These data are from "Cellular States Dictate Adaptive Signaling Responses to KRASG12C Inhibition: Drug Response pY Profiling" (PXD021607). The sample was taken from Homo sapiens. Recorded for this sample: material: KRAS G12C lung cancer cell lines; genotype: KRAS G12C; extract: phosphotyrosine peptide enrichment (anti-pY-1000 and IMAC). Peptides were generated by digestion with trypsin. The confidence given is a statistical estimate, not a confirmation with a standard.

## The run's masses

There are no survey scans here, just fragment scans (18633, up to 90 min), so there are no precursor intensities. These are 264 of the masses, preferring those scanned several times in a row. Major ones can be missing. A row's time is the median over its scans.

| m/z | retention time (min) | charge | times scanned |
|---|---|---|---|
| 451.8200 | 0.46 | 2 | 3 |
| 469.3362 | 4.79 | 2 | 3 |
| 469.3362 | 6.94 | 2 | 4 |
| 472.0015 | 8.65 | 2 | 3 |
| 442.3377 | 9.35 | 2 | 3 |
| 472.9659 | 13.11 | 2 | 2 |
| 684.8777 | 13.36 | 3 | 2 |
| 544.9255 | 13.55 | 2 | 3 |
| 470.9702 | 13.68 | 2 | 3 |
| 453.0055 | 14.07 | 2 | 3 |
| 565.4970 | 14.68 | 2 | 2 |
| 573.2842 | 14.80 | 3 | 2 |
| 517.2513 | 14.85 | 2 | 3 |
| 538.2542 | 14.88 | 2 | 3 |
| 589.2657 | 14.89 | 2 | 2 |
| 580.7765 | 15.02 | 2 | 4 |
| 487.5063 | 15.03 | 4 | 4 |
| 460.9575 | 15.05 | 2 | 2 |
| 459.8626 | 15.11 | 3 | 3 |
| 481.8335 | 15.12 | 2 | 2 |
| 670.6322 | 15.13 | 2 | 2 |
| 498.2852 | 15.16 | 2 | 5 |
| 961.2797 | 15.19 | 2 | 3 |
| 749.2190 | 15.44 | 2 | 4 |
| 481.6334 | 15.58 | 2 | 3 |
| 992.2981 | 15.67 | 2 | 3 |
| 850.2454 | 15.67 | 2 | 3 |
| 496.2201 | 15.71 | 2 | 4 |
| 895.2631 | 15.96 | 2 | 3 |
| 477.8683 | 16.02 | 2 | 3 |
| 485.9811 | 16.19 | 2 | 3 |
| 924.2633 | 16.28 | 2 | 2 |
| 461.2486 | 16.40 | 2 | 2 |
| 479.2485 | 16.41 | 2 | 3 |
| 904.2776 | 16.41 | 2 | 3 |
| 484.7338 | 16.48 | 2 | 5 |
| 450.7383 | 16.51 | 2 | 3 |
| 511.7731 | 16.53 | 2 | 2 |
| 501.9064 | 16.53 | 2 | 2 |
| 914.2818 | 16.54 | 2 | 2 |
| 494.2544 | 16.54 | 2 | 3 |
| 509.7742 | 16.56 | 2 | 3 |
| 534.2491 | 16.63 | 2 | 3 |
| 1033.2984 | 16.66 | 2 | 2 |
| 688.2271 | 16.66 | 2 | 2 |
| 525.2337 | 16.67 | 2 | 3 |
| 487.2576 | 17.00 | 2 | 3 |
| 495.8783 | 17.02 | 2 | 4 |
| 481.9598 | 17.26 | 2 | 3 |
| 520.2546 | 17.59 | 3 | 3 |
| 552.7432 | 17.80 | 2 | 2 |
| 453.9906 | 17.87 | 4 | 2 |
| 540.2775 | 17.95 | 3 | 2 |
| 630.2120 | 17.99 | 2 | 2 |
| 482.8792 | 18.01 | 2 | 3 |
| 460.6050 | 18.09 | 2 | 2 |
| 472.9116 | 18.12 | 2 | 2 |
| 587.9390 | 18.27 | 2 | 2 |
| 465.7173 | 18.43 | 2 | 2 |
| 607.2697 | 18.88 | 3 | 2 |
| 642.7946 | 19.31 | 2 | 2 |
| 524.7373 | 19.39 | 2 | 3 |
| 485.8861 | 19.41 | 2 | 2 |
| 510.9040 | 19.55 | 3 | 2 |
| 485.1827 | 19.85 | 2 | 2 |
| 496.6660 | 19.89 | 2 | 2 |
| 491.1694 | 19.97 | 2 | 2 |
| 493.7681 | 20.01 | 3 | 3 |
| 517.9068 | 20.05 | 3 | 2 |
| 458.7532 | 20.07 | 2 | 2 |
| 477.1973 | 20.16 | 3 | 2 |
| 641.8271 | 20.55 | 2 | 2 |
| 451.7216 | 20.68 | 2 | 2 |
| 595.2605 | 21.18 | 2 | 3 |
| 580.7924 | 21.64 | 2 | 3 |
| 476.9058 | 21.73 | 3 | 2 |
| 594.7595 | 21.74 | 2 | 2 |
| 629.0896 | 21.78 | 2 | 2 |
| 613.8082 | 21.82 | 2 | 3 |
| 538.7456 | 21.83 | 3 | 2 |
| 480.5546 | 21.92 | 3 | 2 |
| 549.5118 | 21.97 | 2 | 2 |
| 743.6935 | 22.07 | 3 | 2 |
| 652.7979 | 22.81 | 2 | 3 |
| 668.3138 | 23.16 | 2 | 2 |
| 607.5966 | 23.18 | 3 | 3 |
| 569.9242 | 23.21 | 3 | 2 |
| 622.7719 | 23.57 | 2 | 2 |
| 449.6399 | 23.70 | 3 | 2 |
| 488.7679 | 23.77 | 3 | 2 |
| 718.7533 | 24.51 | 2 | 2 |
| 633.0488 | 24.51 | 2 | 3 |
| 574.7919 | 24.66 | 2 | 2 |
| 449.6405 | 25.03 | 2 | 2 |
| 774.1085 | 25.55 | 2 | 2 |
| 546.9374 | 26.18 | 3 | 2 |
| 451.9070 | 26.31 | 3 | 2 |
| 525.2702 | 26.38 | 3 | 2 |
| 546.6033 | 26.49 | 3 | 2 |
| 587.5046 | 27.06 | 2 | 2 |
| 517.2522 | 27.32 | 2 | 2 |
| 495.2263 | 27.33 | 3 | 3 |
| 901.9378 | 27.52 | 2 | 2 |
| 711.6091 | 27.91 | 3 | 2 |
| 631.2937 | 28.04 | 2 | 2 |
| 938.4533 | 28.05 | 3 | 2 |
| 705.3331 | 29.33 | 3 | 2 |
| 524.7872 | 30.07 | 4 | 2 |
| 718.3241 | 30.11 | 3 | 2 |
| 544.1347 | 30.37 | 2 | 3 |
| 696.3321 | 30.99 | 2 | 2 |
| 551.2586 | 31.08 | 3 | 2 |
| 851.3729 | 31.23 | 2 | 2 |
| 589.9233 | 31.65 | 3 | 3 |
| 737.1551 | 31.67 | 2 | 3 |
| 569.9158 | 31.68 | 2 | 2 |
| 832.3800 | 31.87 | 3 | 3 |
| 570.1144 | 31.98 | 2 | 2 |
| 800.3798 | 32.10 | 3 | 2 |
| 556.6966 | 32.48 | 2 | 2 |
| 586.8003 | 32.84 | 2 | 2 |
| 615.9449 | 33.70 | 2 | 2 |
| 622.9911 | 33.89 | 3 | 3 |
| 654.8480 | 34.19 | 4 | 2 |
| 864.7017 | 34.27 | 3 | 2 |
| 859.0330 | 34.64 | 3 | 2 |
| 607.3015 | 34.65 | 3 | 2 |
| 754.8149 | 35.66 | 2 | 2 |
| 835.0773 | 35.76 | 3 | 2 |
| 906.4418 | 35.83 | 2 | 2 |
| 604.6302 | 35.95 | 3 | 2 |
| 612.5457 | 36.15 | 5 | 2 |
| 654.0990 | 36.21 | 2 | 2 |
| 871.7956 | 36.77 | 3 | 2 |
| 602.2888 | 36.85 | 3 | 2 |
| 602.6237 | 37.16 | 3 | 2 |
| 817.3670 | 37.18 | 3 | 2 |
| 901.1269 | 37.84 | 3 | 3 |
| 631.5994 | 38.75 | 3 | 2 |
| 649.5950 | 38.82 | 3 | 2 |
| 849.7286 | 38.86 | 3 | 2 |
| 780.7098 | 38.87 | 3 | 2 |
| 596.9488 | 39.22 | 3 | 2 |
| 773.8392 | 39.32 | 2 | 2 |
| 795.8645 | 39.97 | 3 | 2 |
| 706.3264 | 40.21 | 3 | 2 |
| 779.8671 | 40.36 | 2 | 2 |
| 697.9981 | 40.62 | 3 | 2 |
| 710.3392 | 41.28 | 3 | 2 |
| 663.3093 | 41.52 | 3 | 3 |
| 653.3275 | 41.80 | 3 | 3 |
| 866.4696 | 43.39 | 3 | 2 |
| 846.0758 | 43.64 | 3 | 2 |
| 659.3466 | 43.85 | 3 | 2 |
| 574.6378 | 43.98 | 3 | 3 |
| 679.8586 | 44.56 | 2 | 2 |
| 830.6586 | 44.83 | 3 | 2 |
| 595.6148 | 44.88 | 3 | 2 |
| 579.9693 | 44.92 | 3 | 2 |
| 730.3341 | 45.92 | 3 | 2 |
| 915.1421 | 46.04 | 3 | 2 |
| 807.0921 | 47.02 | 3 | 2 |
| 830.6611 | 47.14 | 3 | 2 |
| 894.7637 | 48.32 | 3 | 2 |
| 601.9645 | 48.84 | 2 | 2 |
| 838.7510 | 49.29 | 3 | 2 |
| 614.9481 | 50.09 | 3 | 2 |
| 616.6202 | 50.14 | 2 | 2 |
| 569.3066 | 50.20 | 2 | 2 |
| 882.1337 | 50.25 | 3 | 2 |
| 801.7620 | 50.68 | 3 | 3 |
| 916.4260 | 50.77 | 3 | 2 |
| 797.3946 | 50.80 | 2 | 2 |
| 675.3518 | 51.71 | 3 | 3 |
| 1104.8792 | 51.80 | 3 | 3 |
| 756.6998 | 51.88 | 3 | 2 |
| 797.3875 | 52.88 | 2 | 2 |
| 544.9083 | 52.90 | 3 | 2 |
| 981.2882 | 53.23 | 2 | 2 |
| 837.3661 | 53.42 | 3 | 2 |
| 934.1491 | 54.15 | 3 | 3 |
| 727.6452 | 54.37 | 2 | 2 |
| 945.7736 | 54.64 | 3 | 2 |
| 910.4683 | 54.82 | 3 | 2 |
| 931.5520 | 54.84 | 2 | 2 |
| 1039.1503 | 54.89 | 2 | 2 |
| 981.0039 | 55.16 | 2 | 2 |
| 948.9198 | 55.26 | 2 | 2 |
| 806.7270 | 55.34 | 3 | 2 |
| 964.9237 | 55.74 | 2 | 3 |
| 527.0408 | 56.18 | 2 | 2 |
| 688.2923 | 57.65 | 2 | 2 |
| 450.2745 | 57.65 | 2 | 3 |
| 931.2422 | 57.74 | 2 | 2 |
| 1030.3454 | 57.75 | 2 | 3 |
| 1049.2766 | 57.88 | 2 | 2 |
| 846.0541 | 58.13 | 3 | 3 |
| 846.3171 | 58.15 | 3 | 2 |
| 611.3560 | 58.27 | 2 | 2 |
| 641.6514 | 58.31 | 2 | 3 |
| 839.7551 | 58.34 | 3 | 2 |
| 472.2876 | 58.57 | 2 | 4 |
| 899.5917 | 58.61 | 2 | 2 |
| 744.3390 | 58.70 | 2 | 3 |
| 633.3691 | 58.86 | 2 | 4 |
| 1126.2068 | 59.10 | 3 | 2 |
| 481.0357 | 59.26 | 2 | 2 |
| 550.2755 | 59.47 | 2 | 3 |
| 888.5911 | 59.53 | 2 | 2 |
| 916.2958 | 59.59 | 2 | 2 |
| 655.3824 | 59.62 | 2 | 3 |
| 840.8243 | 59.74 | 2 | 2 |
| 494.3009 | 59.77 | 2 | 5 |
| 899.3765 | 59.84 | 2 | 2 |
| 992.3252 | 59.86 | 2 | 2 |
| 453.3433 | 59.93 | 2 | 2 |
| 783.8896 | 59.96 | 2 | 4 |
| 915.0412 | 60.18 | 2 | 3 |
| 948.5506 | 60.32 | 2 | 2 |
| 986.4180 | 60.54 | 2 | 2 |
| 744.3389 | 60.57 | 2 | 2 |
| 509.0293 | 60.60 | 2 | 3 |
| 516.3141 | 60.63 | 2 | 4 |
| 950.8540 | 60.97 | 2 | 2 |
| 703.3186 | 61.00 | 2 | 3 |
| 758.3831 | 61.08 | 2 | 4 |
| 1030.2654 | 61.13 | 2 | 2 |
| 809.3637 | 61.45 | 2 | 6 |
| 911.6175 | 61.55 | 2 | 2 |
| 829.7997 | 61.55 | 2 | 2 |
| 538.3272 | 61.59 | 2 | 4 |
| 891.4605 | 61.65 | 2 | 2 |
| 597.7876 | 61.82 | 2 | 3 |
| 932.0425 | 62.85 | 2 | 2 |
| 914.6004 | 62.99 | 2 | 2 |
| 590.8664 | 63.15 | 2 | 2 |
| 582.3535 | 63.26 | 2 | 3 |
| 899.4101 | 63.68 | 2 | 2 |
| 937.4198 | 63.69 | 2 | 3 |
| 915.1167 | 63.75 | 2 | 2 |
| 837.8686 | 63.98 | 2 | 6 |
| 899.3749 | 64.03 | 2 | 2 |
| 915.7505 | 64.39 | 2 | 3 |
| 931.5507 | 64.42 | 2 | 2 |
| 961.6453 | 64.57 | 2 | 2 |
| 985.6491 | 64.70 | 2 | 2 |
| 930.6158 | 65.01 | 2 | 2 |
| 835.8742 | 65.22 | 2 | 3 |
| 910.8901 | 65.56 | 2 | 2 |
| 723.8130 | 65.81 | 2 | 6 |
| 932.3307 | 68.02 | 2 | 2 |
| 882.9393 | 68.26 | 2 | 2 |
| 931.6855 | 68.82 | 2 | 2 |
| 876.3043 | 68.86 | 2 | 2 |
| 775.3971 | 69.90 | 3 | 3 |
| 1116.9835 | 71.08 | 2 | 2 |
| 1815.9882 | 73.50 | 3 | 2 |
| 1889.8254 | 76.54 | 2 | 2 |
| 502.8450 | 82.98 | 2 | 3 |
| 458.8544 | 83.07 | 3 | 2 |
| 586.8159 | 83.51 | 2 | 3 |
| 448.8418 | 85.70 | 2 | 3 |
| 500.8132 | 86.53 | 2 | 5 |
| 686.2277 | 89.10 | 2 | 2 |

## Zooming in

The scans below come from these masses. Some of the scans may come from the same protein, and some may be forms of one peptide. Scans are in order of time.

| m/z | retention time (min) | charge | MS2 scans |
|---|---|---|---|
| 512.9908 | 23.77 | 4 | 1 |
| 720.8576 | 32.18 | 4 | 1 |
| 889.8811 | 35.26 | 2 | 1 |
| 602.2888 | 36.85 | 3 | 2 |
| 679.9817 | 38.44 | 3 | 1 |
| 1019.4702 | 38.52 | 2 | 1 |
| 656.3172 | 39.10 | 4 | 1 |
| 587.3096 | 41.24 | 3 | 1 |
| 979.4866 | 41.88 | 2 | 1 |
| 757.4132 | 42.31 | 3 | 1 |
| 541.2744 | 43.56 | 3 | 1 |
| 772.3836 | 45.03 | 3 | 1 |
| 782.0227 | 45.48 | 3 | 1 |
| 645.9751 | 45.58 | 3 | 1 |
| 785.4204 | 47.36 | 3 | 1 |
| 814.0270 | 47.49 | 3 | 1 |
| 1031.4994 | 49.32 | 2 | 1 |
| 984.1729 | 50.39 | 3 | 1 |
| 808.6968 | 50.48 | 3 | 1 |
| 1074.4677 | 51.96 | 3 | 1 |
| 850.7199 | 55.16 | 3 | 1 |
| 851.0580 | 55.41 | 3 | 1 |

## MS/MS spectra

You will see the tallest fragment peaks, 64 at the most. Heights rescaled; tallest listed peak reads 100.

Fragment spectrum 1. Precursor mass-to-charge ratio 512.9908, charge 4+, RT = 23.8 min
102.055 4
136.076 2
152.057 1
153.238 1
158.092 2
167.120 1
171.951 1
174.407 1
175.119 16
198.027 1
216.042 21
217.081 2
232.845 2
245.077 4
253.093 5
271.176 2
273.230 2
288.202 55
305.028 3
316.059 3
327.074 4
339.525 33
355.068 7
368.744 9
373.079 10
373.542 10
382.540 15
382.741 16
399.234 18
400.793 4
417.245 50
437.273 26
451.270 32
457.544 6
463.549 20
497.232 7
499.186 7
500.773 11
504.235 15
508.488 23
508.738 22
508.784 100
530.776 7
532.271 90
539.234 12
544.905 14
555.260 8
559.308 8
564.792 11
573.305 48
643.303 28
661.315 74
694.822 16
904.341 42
Peak annotations: 175.119: y1 +R, 288.202: y2 +I, 417.245: y3 +E, 532.271: y4 +D, 661.315: y5 +E, 904.341: y6 +Y[Phospho], 382.741: b4²⁺, 451.270: b5²⁺ +H, 508.784: b6²⁺ +D, 339.525: b6³⁺, 573.305: b7²⁺ +E, 382.540: b7³⁺, 694.822: b8²⁺ +Y[Phospho], 463.549: b8³⁺, 544.905: b10³⁺ +ED, 158.092: y1-NH3, 271.176: y2-NH3, 399.234: y3-H2O, 643.303: y5-H2O, 564.792: b7-NH3²⁺, 508.488: prec-H2O⁴⁺, 508.738: prec-NH3⁴⁺, 217.081: internal-DE-CO, 245.077: internal-DE, 253.093: internal-HD, 355.068: internal-EY[Phospho]-H2O, 373.079: internal-EY[Phospho], 102.055: imm. E, 136.076: imm. Y, 216.042: imm. Y(ph)
Possible identities:
1. [TMT6plex]-LRQHHDEY[Phospho]EDEIR (95%)
Source protein: Carboxypeptidase D (CPD, O75976)

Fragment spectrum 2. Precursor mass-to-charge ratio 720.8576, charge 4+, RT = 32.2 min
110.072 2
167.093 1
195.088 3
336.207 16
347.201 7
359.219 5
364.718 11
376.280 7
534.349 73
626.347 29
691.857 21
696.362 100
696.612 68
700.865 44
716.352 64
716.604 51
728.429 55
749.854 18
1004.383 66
Peak annotations: 376.280: y1 +K[TMT6plex], 534.349: y3 +GT, 336.207: y4²⁺ +H, 728.429: y5 +G, 364.718: y5²⁺, 691.857: y10²⁺, 626.347: y12³⁺ +K[TMT6plex]H, 359.219: b1 +[TMT6plex]-E, 1004.383: b6, 749.854: b8²⁺ +K[TMT6plex]H, 696.362: prec-H3PO4⁴⁺, 716.352: prec-H2O⁴⁺, 716.604: prec-NH3⁴⁺, 167.093: internal-HG-CO, 195.088: internal-HG, 110.072: imm. H, 696.612: prec-H3PO4⁴⁺ M+1
Possible identities:
1. [TMT6plex]-EAEY[Phospho]SDK[TMT6plex]HGQY[Phospho]LIGHGTK[TMT6plex] (85%)
Source protein: Ephrin type-B receptor 4 (EPHB4, P54760)

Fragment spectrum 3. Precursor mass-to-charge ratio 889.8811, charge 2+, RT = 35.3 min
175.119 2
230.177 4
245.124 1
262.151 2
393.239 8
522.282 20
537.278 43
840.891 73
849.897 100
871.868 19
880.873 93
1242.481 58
Peak annotations: 175.119: y1 +R, 262.151: y2 +S, 537.278: y4 +QF, 393.239: b1 +[TMT6plex]-Y, 522.282: b2 +E, 1242.481: b8, 245.124: y2-NH3, 840.891: prec-H3PO4²⁺, 880.873: prec-H2O²⁺
Possible identities:
1. [TMT6plex]-YESSSY[Phospho]TDQFSR (65%)
2. [TMT6plex]-YES[Phospho]SSYTDQFSR (5%)
3. [TMT6plex]-YESS[Phospho]SYTDQFSR (5%)
4. [TMT6plex]-YESSS[Phospho]YTDQFSR (5%)
Source protein: Tight junction protein 1 (TJP1, Q07157)

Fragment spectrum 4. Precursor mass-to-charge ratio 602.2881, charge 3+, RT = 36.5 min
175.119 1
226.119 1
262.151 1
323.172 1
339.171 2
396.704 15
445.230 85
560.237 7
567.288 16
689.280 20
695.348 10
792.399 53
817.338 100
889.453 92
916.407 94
Peak annotations: 175.119: y1 +R, 262.151: y2 +S, 567.288: y5 +GFT, 695.348: y6 +Q, 792.399: y7 +P, 396.704: y7²⁺, 889.453: y8 +P, 445.230: y8²⁺, 560.237: b2 +[TMT6plex]-SY[Phospho], 689.280: b3 +E, 817.338: b4 +Q, 916.407: b5 +V, 339.171: y6-H2O²⁺, 226.119: internal-PQ, 323.172: internal-PPQ
Possible identities:
1. [TMT6plex]-SY[Phospho]EQVPPQGFTSR (99%)
Source protein: Tight junction protein 1 (TJP1, Q07157)

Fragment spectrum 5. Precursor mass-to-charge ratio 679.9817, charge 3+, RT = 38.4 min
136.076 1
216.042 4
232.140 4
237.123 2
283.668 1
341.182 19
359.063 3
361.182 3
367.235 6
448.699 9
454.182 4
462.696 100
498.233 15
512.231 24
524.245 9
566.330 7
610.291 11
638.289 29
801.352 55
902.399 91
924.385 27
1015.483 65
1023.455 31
Peak annotations: 232.140: y2 +GR, 361.182: y3 +E, 524.245: y4 +Y, 638.289: y5 +N, 801.352: y6 +Y, 902.399: y7 +T, 1015.483: y8 +L, 367.235: b1 +[TMT6plex]-H, 566.330: b3 +AQ, 283.668: b3²⁺, 341.182: b4²⁺ +D, 924.385: b5 +Y[Phospho], 462.696: b5²⁺, 1023.455: b6 +V, 512.231: b6²⁺, 454.182: b5-NH3²⁺, 610.291: b8-H2O²⁺, 359.063: internal-DY[Phospho], 136.076: imm. Y, 216.042: imm. Y(ph)
Possible identities:
1. [TMT6plex]-HAQDY[Phospho]VLTYNYEGR (99%)
Source protein: Desmocollin-2 (DSC2, Q02487)

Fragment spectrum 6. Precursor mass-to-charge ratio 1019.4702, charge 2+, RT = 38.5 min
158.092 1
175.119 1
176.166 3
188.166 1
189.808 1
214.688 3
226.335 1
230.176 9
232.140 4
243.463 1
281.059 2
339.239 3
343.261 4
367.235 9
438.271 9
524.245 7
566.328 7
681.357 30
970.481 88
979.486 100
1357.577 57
The same neutral mass as scan 5, at another charge and at about the same time. A modification may sit on another residue here, which would move the fragments between the two sites. Shared peaks include that scan's b1, b3, y2 and y4.
Peak annotations: 175.119: y1 +R, 232.140: y2 +G, 524.245: y4 +YE, 1357.577: y10, 367.235: b1 +[TMT6plex]-H, 438.271: b2 +A, 566.328: b3 +Q, 681.357: b4 +D, 158.092: y1-NH3, 339.239: a1, 970.481: prec-H3PO4²⁺
Possible identities:
1. [TMT6plex]-HAQDYVLTY[Phospho]NYEGR (65%)
2. [TMT6plex]-HAQDY[Phospho]VLTYNYEGR (25%)
3. [TMT6plex]-HAQDYVLTYNY[Phospho]EGR (5%)
Source protein: Desmocollin-2 (DSC2, Q02487)

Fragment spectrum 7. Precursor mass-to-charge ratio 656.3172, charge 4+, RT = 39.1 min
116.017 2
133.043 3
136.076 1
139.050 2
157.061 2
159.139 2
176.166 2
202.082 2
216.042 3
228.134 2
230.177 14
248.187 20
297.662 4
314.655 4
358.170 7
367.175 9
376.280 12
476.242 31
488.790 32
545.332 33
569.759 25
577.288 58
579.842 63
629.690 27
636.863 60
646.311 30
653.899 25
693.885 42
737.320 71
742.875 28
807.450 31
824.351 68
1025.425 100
Peak annotations: 376.280: y1 +K[TMT6plex], 488.790: y3²⁺ +Y[Phospho]K[TMT6plex], 545.332: y4²⁺ +I, 742.875: y7²⁺ +NNS[Phospho], 476.242: b2 +[TMT6plex]-MD, 577.288: b3 +T, 737.320: b4 +C[Carbamidomethyl], 824.351: b5 +S, 1025.425: b7 +SN, 579.842: y5-H3PO4²⁺, 636.863: y6-H3PO4²⁺, 693.885: y7-H3PO4²⁺, 807.450: y9-H3PO4²⁺, 202.082: internal-SN, 133.043: imm. C(cam), 136.076: imm. Y, 216.042: imm. Y(ph)
Possible identities:
1. [TMT6plex]-MDTC[Carbamidomethyl]SSNLNNS[Phospho]IY[Phospho]K[TMT6plex]K[TMT6plex] (99%)
Source protein: Proteinase-activated receptor 1 (F2R, P25116)

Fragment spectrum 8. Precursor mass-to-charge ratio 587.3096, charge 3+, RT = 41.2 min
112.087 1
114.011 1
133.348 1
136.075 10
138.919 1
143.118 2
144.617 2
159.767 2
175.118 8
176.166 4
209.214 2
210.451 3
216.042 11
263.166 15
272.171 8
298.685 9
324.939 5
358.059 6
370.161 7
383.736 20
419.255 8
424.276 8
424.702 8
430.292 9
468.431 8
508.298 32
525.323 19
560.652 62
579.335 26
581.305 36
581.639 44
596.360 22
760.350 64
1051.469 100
Peak annotations: 175.118: y1 +R, 272.171: y2 +P, 525.323: y4 +PR, 263.166: y4²⁺, 596.360: y5 +A, 298.685: y5²⁺, 383.736: y7²⁺ +GL, 419.255: y8²⁺ +A, 760.350: b4, 1051.469: b7 +YAG, 508.298: y4-NH3, 579.335: y5-NH3, 581.305: prec-H2O³⁺, 581.639: prec-NH3³⁺, 112.087: imm. R-NH3, 136.075: imm. Y, 216.042: imm. Y(ph)
Possible identities:
1. [TMT6plex]-SLY[Phospho]SYAGLAPRPR (90%)
Source protein: Rho GTPase-activating protein 32 (ARHGAP32, A7KAX9)

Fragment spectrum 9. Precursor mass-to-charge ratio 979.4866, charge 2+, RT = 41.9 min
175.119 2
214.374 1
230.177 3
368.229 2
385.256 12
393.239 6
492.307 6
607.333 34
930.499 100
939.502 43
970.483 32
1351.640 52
Peak annotations: 175.119: y1 +R, 385.256: y3 +PI, 1351.640: y11, 393.239: b1 +[TMT6plex]-Y, 492.307: b2 +V, 607.333: b3 +D, 368.229: y3-NH3, 930.499: prec-H3PO4²⁺, 970.483: prec-H2O²⁺
Possible identities:
1. [TMT6plex]-YVDSEGHLY[Phospho]TVPIR (85%)
Source protein: Caveolin-1 (CAV1, Q03135)

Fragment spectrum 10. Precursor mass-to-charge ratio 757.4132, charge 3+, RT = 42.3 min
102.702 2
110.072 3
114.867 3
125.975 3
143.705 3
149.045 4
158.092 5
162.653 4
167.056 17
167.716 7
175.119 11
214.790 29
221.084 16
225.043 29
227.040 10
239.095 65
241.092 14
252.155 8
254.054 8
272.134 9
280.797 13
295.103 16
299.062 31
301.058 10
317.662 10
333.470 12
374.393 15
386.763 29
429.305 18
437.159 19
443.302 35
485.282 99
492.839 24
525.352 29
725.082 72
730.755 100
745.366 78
Peak annotations: 175.119: y1 +R, 485.282: y4 +PVN, 745.366: y6 +ME, 386.763: b3²⁺ +[TMT6plex]-K[TMT6plex]GQ, 443.302: b4²⁺ +L, 492.839: b5²⁺ +V, 158.092: y1-NH3, 272.134: y2-NH3
Possible identities:
1. [TMT6plex]-K[TMT6plex]GQLVY[Phospho]GQLMEPVNR (90%)
Source protein: Protein FAM171B (FAM171B, Q6P995)

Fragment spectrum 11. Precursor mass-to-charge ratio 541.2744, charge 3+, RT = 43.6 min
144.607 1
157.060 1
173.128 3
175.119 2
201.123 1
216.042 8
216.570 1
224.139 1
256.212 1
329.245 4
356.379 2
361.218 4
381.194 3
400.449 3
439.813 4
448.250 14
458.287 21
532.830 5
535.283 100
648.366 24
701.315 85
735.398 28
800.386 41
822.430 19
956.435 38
Peak annotations: 175.119: y1 +R, 361.218: y3 +SV, 448.250: y4 +S, 535.283: y5 +S, 648.366: y6 +L, 735.398: y7 +S, 822.430: y8 +S, 701.315: b3 +[TMT6plex]-VEY[Phospho], 800.386: b4 +V, 956.435: b6-H2O, 173.128: internal-SL-CO, 201.123: internal-SL, 216.042: imm. Y(ph)
Possible identities:
1. [TMT6plex]-VEY[Phospho]VSSLSSSVR (99%)
Source protein: Rho GTPase-activating protein 32 (ARHGAP32, A7KAX9)

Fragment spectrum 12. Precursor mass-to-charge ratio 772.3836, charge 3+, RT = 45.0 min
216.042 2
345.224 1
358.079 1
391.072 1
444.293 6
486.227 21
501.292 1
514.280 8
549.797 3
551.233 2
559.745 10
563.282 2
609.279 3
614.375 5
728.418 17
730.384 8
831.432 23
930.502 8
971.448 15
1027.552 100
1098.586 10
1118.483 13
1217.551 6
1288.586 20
Peak annotations: 345.224: y3 +GIR, 444.293: y4 +V, 730.384: y7 +GND, 831.432: y8 +T, 930.502: y9 +V, 1027.552: y10 +P, 514.280: y10²⁺, 1098.586: y11 +A, 549.797: y11²⁺, 501.292: b3 +[TMT6plex]-PSS, 614.375: b4 +I, 728.418: b5 +N, 971.448: b6 +Y[Phospho], 1118.483: b7 +M[Oxidation], 1217.551: b8 +V, 1288.586: b9 +A, 358.079: internal-NY[Phospho], 391.072: internal-Y[Phospho]M[Oxidation], 216.042: imm. Y(ph)
Possible identities:
1. [TMT6plex]-PSSINY[Phospho]M[Oxidation]VAPVTGNDVGIR (99%)
Source protein: Syntenin-1 (SDCBP, O00560)

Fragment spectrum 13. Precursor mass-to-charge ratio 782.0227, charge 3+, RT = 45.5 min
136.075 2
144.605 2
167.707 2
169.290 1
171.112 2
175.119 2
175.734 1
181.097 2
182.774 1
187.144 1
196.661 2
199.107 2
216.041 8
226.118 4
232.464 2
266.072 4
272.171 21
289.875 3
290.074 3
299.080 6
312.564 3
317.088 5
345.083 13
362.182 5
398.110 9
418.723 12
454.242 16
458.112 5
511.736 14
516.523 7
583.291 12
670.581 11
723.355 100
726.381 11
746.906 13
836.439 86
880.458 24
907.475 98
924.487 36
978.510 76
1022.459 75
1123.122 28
Peak annotations: 175.119: y1 +R, 272.171: y2 +P, 1022.459: y9, 511.736: y9²⁺, 723.355: b5, 836.439: b6 +L, 907.475: b7 +A, 978.510: b8 +A, 726.381: y7-H3PO4, 924.487: y9-H3PO4, 171.112: internal-PT-CO, 181.097: internal-PT-H2O, 199.107: internal-PT, 317.088: internal-TY[Phospho]-CO, 345.083: internal-TY[Phospho], 136.075: imm. Y, 216.041: imm. Y(ph)
Possible identities:
1. [TMT6plex]-GSEGYLAATY[Phospho]PTVGQTS[Phospho]PR (70%)
2. [TMT6plex]-GSEGYLAATY[Phospho]PTVGQT[Phospho]SPR (15%)
Source protein: Neurofibromin (NF1, P21359)

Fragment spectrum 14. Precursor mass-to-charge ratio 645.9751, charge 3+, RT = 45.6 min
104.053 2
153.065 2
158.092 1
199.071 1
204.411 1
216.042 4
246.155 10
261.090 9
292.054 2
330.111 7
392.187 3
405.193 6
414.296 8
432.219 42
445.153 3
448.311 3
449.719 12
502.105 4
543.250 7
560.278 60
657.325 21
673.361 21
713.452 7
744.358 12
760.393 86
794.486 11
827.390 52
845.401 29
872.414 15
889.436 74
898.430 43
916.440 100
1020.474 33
Peak annotations: 246.155: y2 +AR, 432.219: y4 +GE, 560.278: y5 +Q, 673.361: y6 +I, 760.393: y7 +S, 889.436: y8 +E, 1020.474: y9 +M, 414.296: b2 +[TMT6plex]-AL, 657.325: b3 +Y[Phospho], 744.358: b4 +S, 845.401: b5 +T, 916.440: b6 +A, 158.092: y1-NH3, 543.250: y5-NH3, 872.414: y8-NH3, 827.390: b5-H2O, 898.430: b6-H2O, 261.090: internal-ME, 104.053: imm. M, 216.042: imm. Y(ph)
Possible identities:
1. [TMT6plex]-ALY[Phospho]STAMESIQGEAR (99%)
Source protein: Phosphatidylinositol 4-phosphate 5-kinase type-1 alpha (PIP5K1A, Q99755) (or a close relative)

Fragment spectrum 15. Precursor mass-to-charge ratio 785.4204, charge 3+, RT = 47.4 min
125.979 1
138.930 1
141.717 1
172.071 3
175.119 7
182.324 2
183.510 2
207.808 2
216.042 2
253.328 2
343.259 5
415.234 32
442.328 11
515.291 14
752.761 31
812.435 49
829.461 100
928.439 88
Peak annotations: 175.119: y1 +R, 829.461: y8, 415.234: y8²⁺, 515.291: y10²⁺ +SI, 343.259: b1 +[TMT6plex]-L, 442.328: b2 +V, 928.439: b5 +Y[Phospho]EN, 812.435: y8-NH3, 752.761: prec-H3PO4³⁺, 172.071: internal-NG, 216.042: imm. Y(ph)
Possible identities:
1. [TMT6plex]-LVY[Phospho]ENINGLSIPSASGVRR (90%)
Source protein: Fibroblast growth factor receptor substrate 2 (FRS2, Q8WU20)

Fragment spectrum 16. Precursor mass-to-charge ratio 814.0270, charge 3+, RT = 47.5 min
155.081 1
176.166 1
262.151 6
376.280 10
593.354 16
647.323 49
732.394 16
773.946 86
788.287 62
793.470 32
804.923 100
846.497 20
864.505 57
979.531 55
Peak annotations: 262.151: y2 +SR, 788.287: y13²⁺, 593.354: b3 +[TMT6plex]-LSY, 793.470: b5 +LS, 864.505: b6 +A, 846.497: b6-H2O
Possible identities:
1. [TMT6plex]-LSYLSAPGSEY[Phospho]SM[Oxidation]YSTDSR picked at isotope +1 (30%)
2. [TMT6plex]-LSYLSAPGSEYSM[Oxidation]Y[Phospho]STDSR picked at isotope +1 (25%)
Source protein: Tight junction protein 1 (TJP1, Q07157), if the peptide is right

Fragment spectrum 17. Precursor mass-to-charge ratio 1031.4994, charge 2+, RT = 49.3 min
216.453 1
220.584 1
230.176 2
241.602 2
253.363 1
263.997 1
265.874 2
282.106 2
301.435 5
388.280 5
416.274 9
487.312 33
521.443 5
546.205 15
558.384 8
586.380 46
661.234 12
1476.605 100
Peak annotations: 546.205: y4, 661.234: y5 +D, 1476.605: y13, 416.274: b2 +[TMT6plex]-SV, 487.312: b3 +A, 586.380: b4 +V, 388.280: a2, 558.384: a4
Possible identities:
1. [TMT6plex]-SVAVPAFSQGLDDY[Phospho]GAR (90%)
Source protein: BAR/IMD domain-containing adapter protein 2 (BAIAP2, Q9UQB8)

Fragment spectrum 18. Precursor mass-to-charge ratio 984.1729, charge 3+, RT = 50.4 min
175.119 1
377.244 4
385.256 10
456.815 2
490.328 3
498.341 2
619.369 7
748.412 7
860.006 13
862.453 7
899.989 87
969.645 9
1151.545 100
Peak annotations: 175.119: y1 +R, 385.256: y3 +PI, 498.341: y4 +I, 456.815: y6²⁺ +GK[TMT6plex], 969.645: y7 +G, 899.989: y14²⁺, 377.244: b1 +[TMT6plex]-F, 490.328: b2 +L, 619.369: b3 +E, 748.412: b4 +E, 862.453: b5 +N, 1151.545: b8 +SSD
Possible identities:
1. [TMT6plex]-FLEENSSDPTY[Phospho]TSSLGGK[TMT6plex]IPIR picked at isotope +1 (55%)
2. [TMT6plex]-FLEENSSDPTYTS[Phospho]SLGGK[TMT6plex]IPIR picked at isotope +1 (10%)
3. [TMT6plex]-FLEENSSDPTYT[Phospho]SSLGGK[TMT6plex]IPIR picked at isotope +1 (10%)
4. [TMT6plex]-FLEENSSDPTYTSS[Phospho]LGGK[TMT6plex]IPIR picked at isotope +1 (10%)
Source protein: Ephrin type-B receptor 4 (EPHB4, P54760)

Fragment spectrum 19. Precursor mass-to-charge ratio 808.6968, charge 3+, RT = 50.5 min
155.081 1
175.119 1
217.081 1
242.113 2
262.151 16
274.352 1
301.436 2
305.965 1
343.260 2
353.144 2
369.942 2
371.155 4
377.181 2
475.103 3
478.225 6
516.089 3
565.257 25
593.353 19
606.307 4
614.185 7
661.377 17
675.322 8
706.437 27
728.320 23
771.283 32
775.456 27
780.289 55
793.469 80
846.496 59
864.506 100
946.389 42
Peak annotations: 175.119: y1 +R, 262.151: y2 +S, 377.181: y3 +D, 478.225: y4 +T, 565.257: y5 +S, 728.320: y6 +Y, 946.389: y8 +SM, 780.289: y13²⁺, 343.260: b1 +[TMT6plex]-L, 593.353: b3 +SY, 706.437: b4 +L, 793.469: b5 +S, 864.506: b6 +A, 771.283: y13-H2O²⁺, 775.456: b5-H2O, 846.496: b6-H2O, 155.081: internal-PG, 217.081: internal-SE, 242.113: internal-PGS, 371.155: internal-PGSE, 614.185: internal-PGSEY[Phospho]
Possible identities:
1. [TMT6plex]-LSYLSAPGSEY[Phospho]SMYSTDSR picked at isotope +1 (60%)
2. [TMT6plex]-LSYLSAPGS[Phospho]EYSMYSTDSR picked at isotope +1 (35%)
Source protein: Tight junction protein 1 (TJP1, Q07157)

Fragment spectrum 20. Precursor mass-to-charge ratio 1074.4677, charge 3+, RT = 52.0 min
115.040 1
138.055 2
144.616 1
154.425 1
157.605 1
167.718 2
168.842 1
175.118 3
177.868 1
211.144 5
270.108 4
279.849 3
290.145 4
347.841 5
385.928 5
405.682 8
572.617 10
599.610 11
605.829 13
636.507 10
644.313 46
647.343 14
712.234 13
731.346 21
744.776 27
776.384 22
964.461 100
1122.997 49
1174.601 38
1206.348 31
Peak annotations: 175.118: y1 +R, 290.145: y2 +D, 644.313: y5 +PWA, 731.346: y6 +S, 647.343: b4, 776.384: b5 +E, 964.461: b7 +ST, 1174.601: b9 +PI, 211.144: internal-PI, 270.108: internal-GPD
Possible identities:
1. [TMT6plex]-MSAQESTPIMNGVTGPDGEDY[Phospho]SPWADR picked at isotope +1 (65%)
2. [TMT6plex]-MSAQESTPIMNGVT[Phospho]GPDGEDYSPWADR picked at isotope +1 (20%)
Source protein: BAR/IMD domain-containing adapter protein 2 (BAIAP2, Q9UQB8), if the peptide is right

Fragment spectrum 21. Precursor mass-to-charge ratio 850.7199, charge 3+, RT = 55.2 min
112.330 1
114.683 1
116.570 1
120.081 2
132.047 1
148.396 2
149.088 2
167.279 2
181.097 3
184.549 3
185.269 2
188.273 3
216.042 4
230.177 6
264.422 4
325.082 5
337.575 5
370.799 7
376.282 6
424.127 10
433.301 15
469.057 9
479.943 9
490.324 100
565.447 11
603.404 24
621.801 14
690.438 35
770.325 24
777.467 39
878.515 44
Peak annotations: 376.282: y1 +K[TMT6plex], 433.301: y2 +G, 603.404: y4 +LG, 690.438: y5 +S, 777.467: y6 +S, 878.515: y7 +T, 490.324: b2 +[TMT6plex]-FL, 120.081: imm. F, 216.042: imm. Y(ph)
Possible identities:
1. [TMT6plex]-FLEENS[Phospho]SDPTY[Phospho]TSSLGGK[TMT6plex] (25%)
2. [TMT6plex]-FLEENSS[Phospho]DPTY[Phospho]TSSLGGK[TMT6plex] (25%)
3. [TMT6plex]-FLEENS[Phospho]S[Phospho]DPTYTSSLGGK[TMT6plex] (20%)
4. [TMT6plex]-FLEENS[Phospho]SDPT[Phospho]YTSSLGGK[TMT6plex] (5%)
Source protein: Ephrin type-B receptor 4 (EPHB4, P54760), if the peptide is right

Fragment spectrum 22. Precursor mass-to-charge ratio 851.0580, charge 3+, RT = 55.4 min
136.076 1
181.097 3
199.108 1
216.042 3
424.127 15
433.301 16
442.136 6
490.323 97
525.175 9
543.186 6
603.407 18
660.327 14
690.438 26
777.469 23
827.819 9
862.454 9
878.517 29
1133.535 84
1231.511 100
Peak annotations: 433.301: y2 +GK[TMT6plex], 603.407: y4 +LG, 690.438: y5 +S, 777.469: y6 +S, 878.517: y7 +T, 660.327: y10²⁺ +PTY[Phospho], 490.323: b2 +[TMT6plex]-FL, 862.454: b5 +EEN, 1231.511: b8 +S[Phospho]SD, 1133.535: b8-H3PO4, 181.097: internal-PT-H2O, 199.108: internal-PT, 424.127: internal-PTY[Phospho]-H2O, 442.136: internal-PTY[Phospho], 543.186: internal-PTY[Phospho]T, 136.076: imm. Y, 216.042: imm. Y(ph)
Possible identities:
1. [TMT6plex]-FLEENS[Phospho]SDPTY[Phospho]TSSLGGK[TMT6plex] picked at isotope +1 (40%)
2. [TMT6plex]-FLEENSS[Phospho]DPTY[Phospho]TSSLGGK[TMT6plex] picked at isotope +1 (30%)
3. [TMT6plex]-FLEENS[Phospho]SDPT[Phospho]YTSSLGGK[TMT6plex] picked at isotope +1 (10%)
4. [TMT6plex]-FLEENSS[Phospho]DPT[Phospho]YTSSLGGK[TMT6plex] picked at isotope +1 (5%)
Source protein: Ephrin type-B receptor 4 (EPHB4, P54760)

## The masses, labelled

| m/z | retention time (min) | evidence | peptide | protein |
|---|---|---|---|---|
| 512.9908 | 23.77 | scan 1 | [TMT6plex]-LRQHHDEY[Phospho]EDEIR | CPD |
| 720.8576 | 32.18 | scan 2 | [TMT6plex]-EAEY[Phospho]SDK[TMT6plex]HGQY[Phospho]LIGHGTK[TMT6plex] | EPHB4 |
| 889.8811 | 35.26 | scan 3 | [TMT6plex]-YESSSY[Phospho]TDQFSR (site uncertain) | TJP1 |
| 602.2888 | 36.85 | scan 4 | [TMT6plex]-SY[Phospho]EQVPPQGFTSR | TJP1 |
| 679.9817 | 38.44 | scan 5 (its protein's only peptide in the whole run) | [TMT6plex]-HAQDY[Phospho]VLTYNYEGR | DSC2 (rests on one peptide) |
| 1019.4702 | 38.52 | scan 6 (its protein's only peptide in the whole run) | [TMT6plex]-HAQDYVLTY[Phospho]NYEGR (site uncertain) | DSC2 (rests on one peptide) |
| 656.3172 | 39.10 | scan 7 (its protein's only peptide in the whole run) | [TMT6plex]-MDTC[Carbamidomethyl]SSNLNNS[Phospho]IY[Phospho]K[TMT6plex]K[TMT6plex] | F2R (rests on one peptide) |
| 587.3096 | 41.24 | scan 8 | [TMT6plex]-SLY[Phospho]SYAGLAPRPR | ARHGAP32 |
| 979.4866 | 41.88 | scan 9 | [TMT6plex]-YVDSEGHLY[Phospho]TVPIR | CAV1 |
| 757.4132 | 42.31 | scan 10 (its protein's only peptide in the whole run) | [TMT6plex]-K[TMT6plex]GQLVY[Phospho]GQLMEPVNR | FAM171B (rests on one peptide) |
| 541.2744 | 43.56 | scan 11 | [TMT6plex]-VEY[Phospho]VSSLSSSVR | ARHGAP32 |
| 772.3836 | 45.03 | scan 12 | [TMT6plex]-PSSINY[Phospho]M[Oxidation]VAPVTGNDVGIR | SDCBP |
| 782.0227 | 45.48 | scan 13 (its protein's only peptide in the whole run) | [TMT6plex]-GSEGYLAATY[Phospho]PTVGQTS[Phospho]PR (site uncertain) | NF1 (rests on one peptide) |
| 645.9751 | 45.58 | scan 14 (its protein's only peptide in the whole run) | [TMT6plex]-ALY[Phospho]STAMESIQGEAR | PIP5K1A (or a close relative) (rests on one peptide) |
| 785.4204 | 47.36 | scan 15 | [TMT6plex]-LVY[Phospho]ENINGLSIPSASGVRR | FRS2 |
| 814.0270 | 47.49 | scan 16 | [TMT6plex]-LSYLSAPGSEY[Phospho]SM[Oxidation]YSTDSR picked at isotope +1 (only a guess) | TJP1, if the peptide is right |
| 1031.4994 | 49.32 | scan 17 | [TMT6plex]-SVAVPAFSQGLDDY[Phospho]GAR | BAIAP2 |
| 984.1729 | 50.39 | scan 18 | [TMT6plex]-FLEENSSDPTY[Phospho]TSSLGGK[TMT6plex]IPIR picked at isotope +1 (site uncertain) | EPHB4 |
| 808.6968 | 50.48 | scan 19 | [TMT6plex]-LSYLSAPGSEY[Phospho]SMYSTDSR picked at isotope +1 (site uncertain) | TJP1 |
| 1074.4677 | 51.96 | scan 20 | [TMT6plex]-MSAQESTPIMNGVTGPDGEDY[Phospho]SPWADR picked at isotope +1 (uncertain) | BAIAP2, if the peptide is right |
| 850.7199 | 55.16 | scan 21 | [TMT6plex]-FLEENS[Phospho]SDPTY[Phospho]TSSLGGK[TMT6plex] (only a guess) | EPHB4, if the peptide is right |
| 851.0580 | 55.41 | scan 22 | [TMT6plex]-FLEENS[Phospho]SDPTY[Phospho]TSSLGGK[TMT6plex] picked at isotope +1 (site uncertain) | EPHB4 |

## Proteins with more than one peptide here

- Scans 2, 18 and 22: 3 peptides of Ephrin type-B receptor 4 (EPHB4, P54760). These scans cover residues 571-588 and 764-785 of its 987 residues. Scan 21 may belong here too.
- Scans 3, 4 and 19: 3 peptides of Tight junction protein 1 (TJP1, Q07157). These scans cover residues 820-838, 1061-1072 and 1198-1210 of its 1748 residues. Scan 16 may belong here too.
- Scans 8 and 11: 2 peptides of Rho GTPase-activating protein 32 (ARHGAP32, A7KAX9). These scans cover residues 1555-1566 and 1700-1712 of its 2087 residues.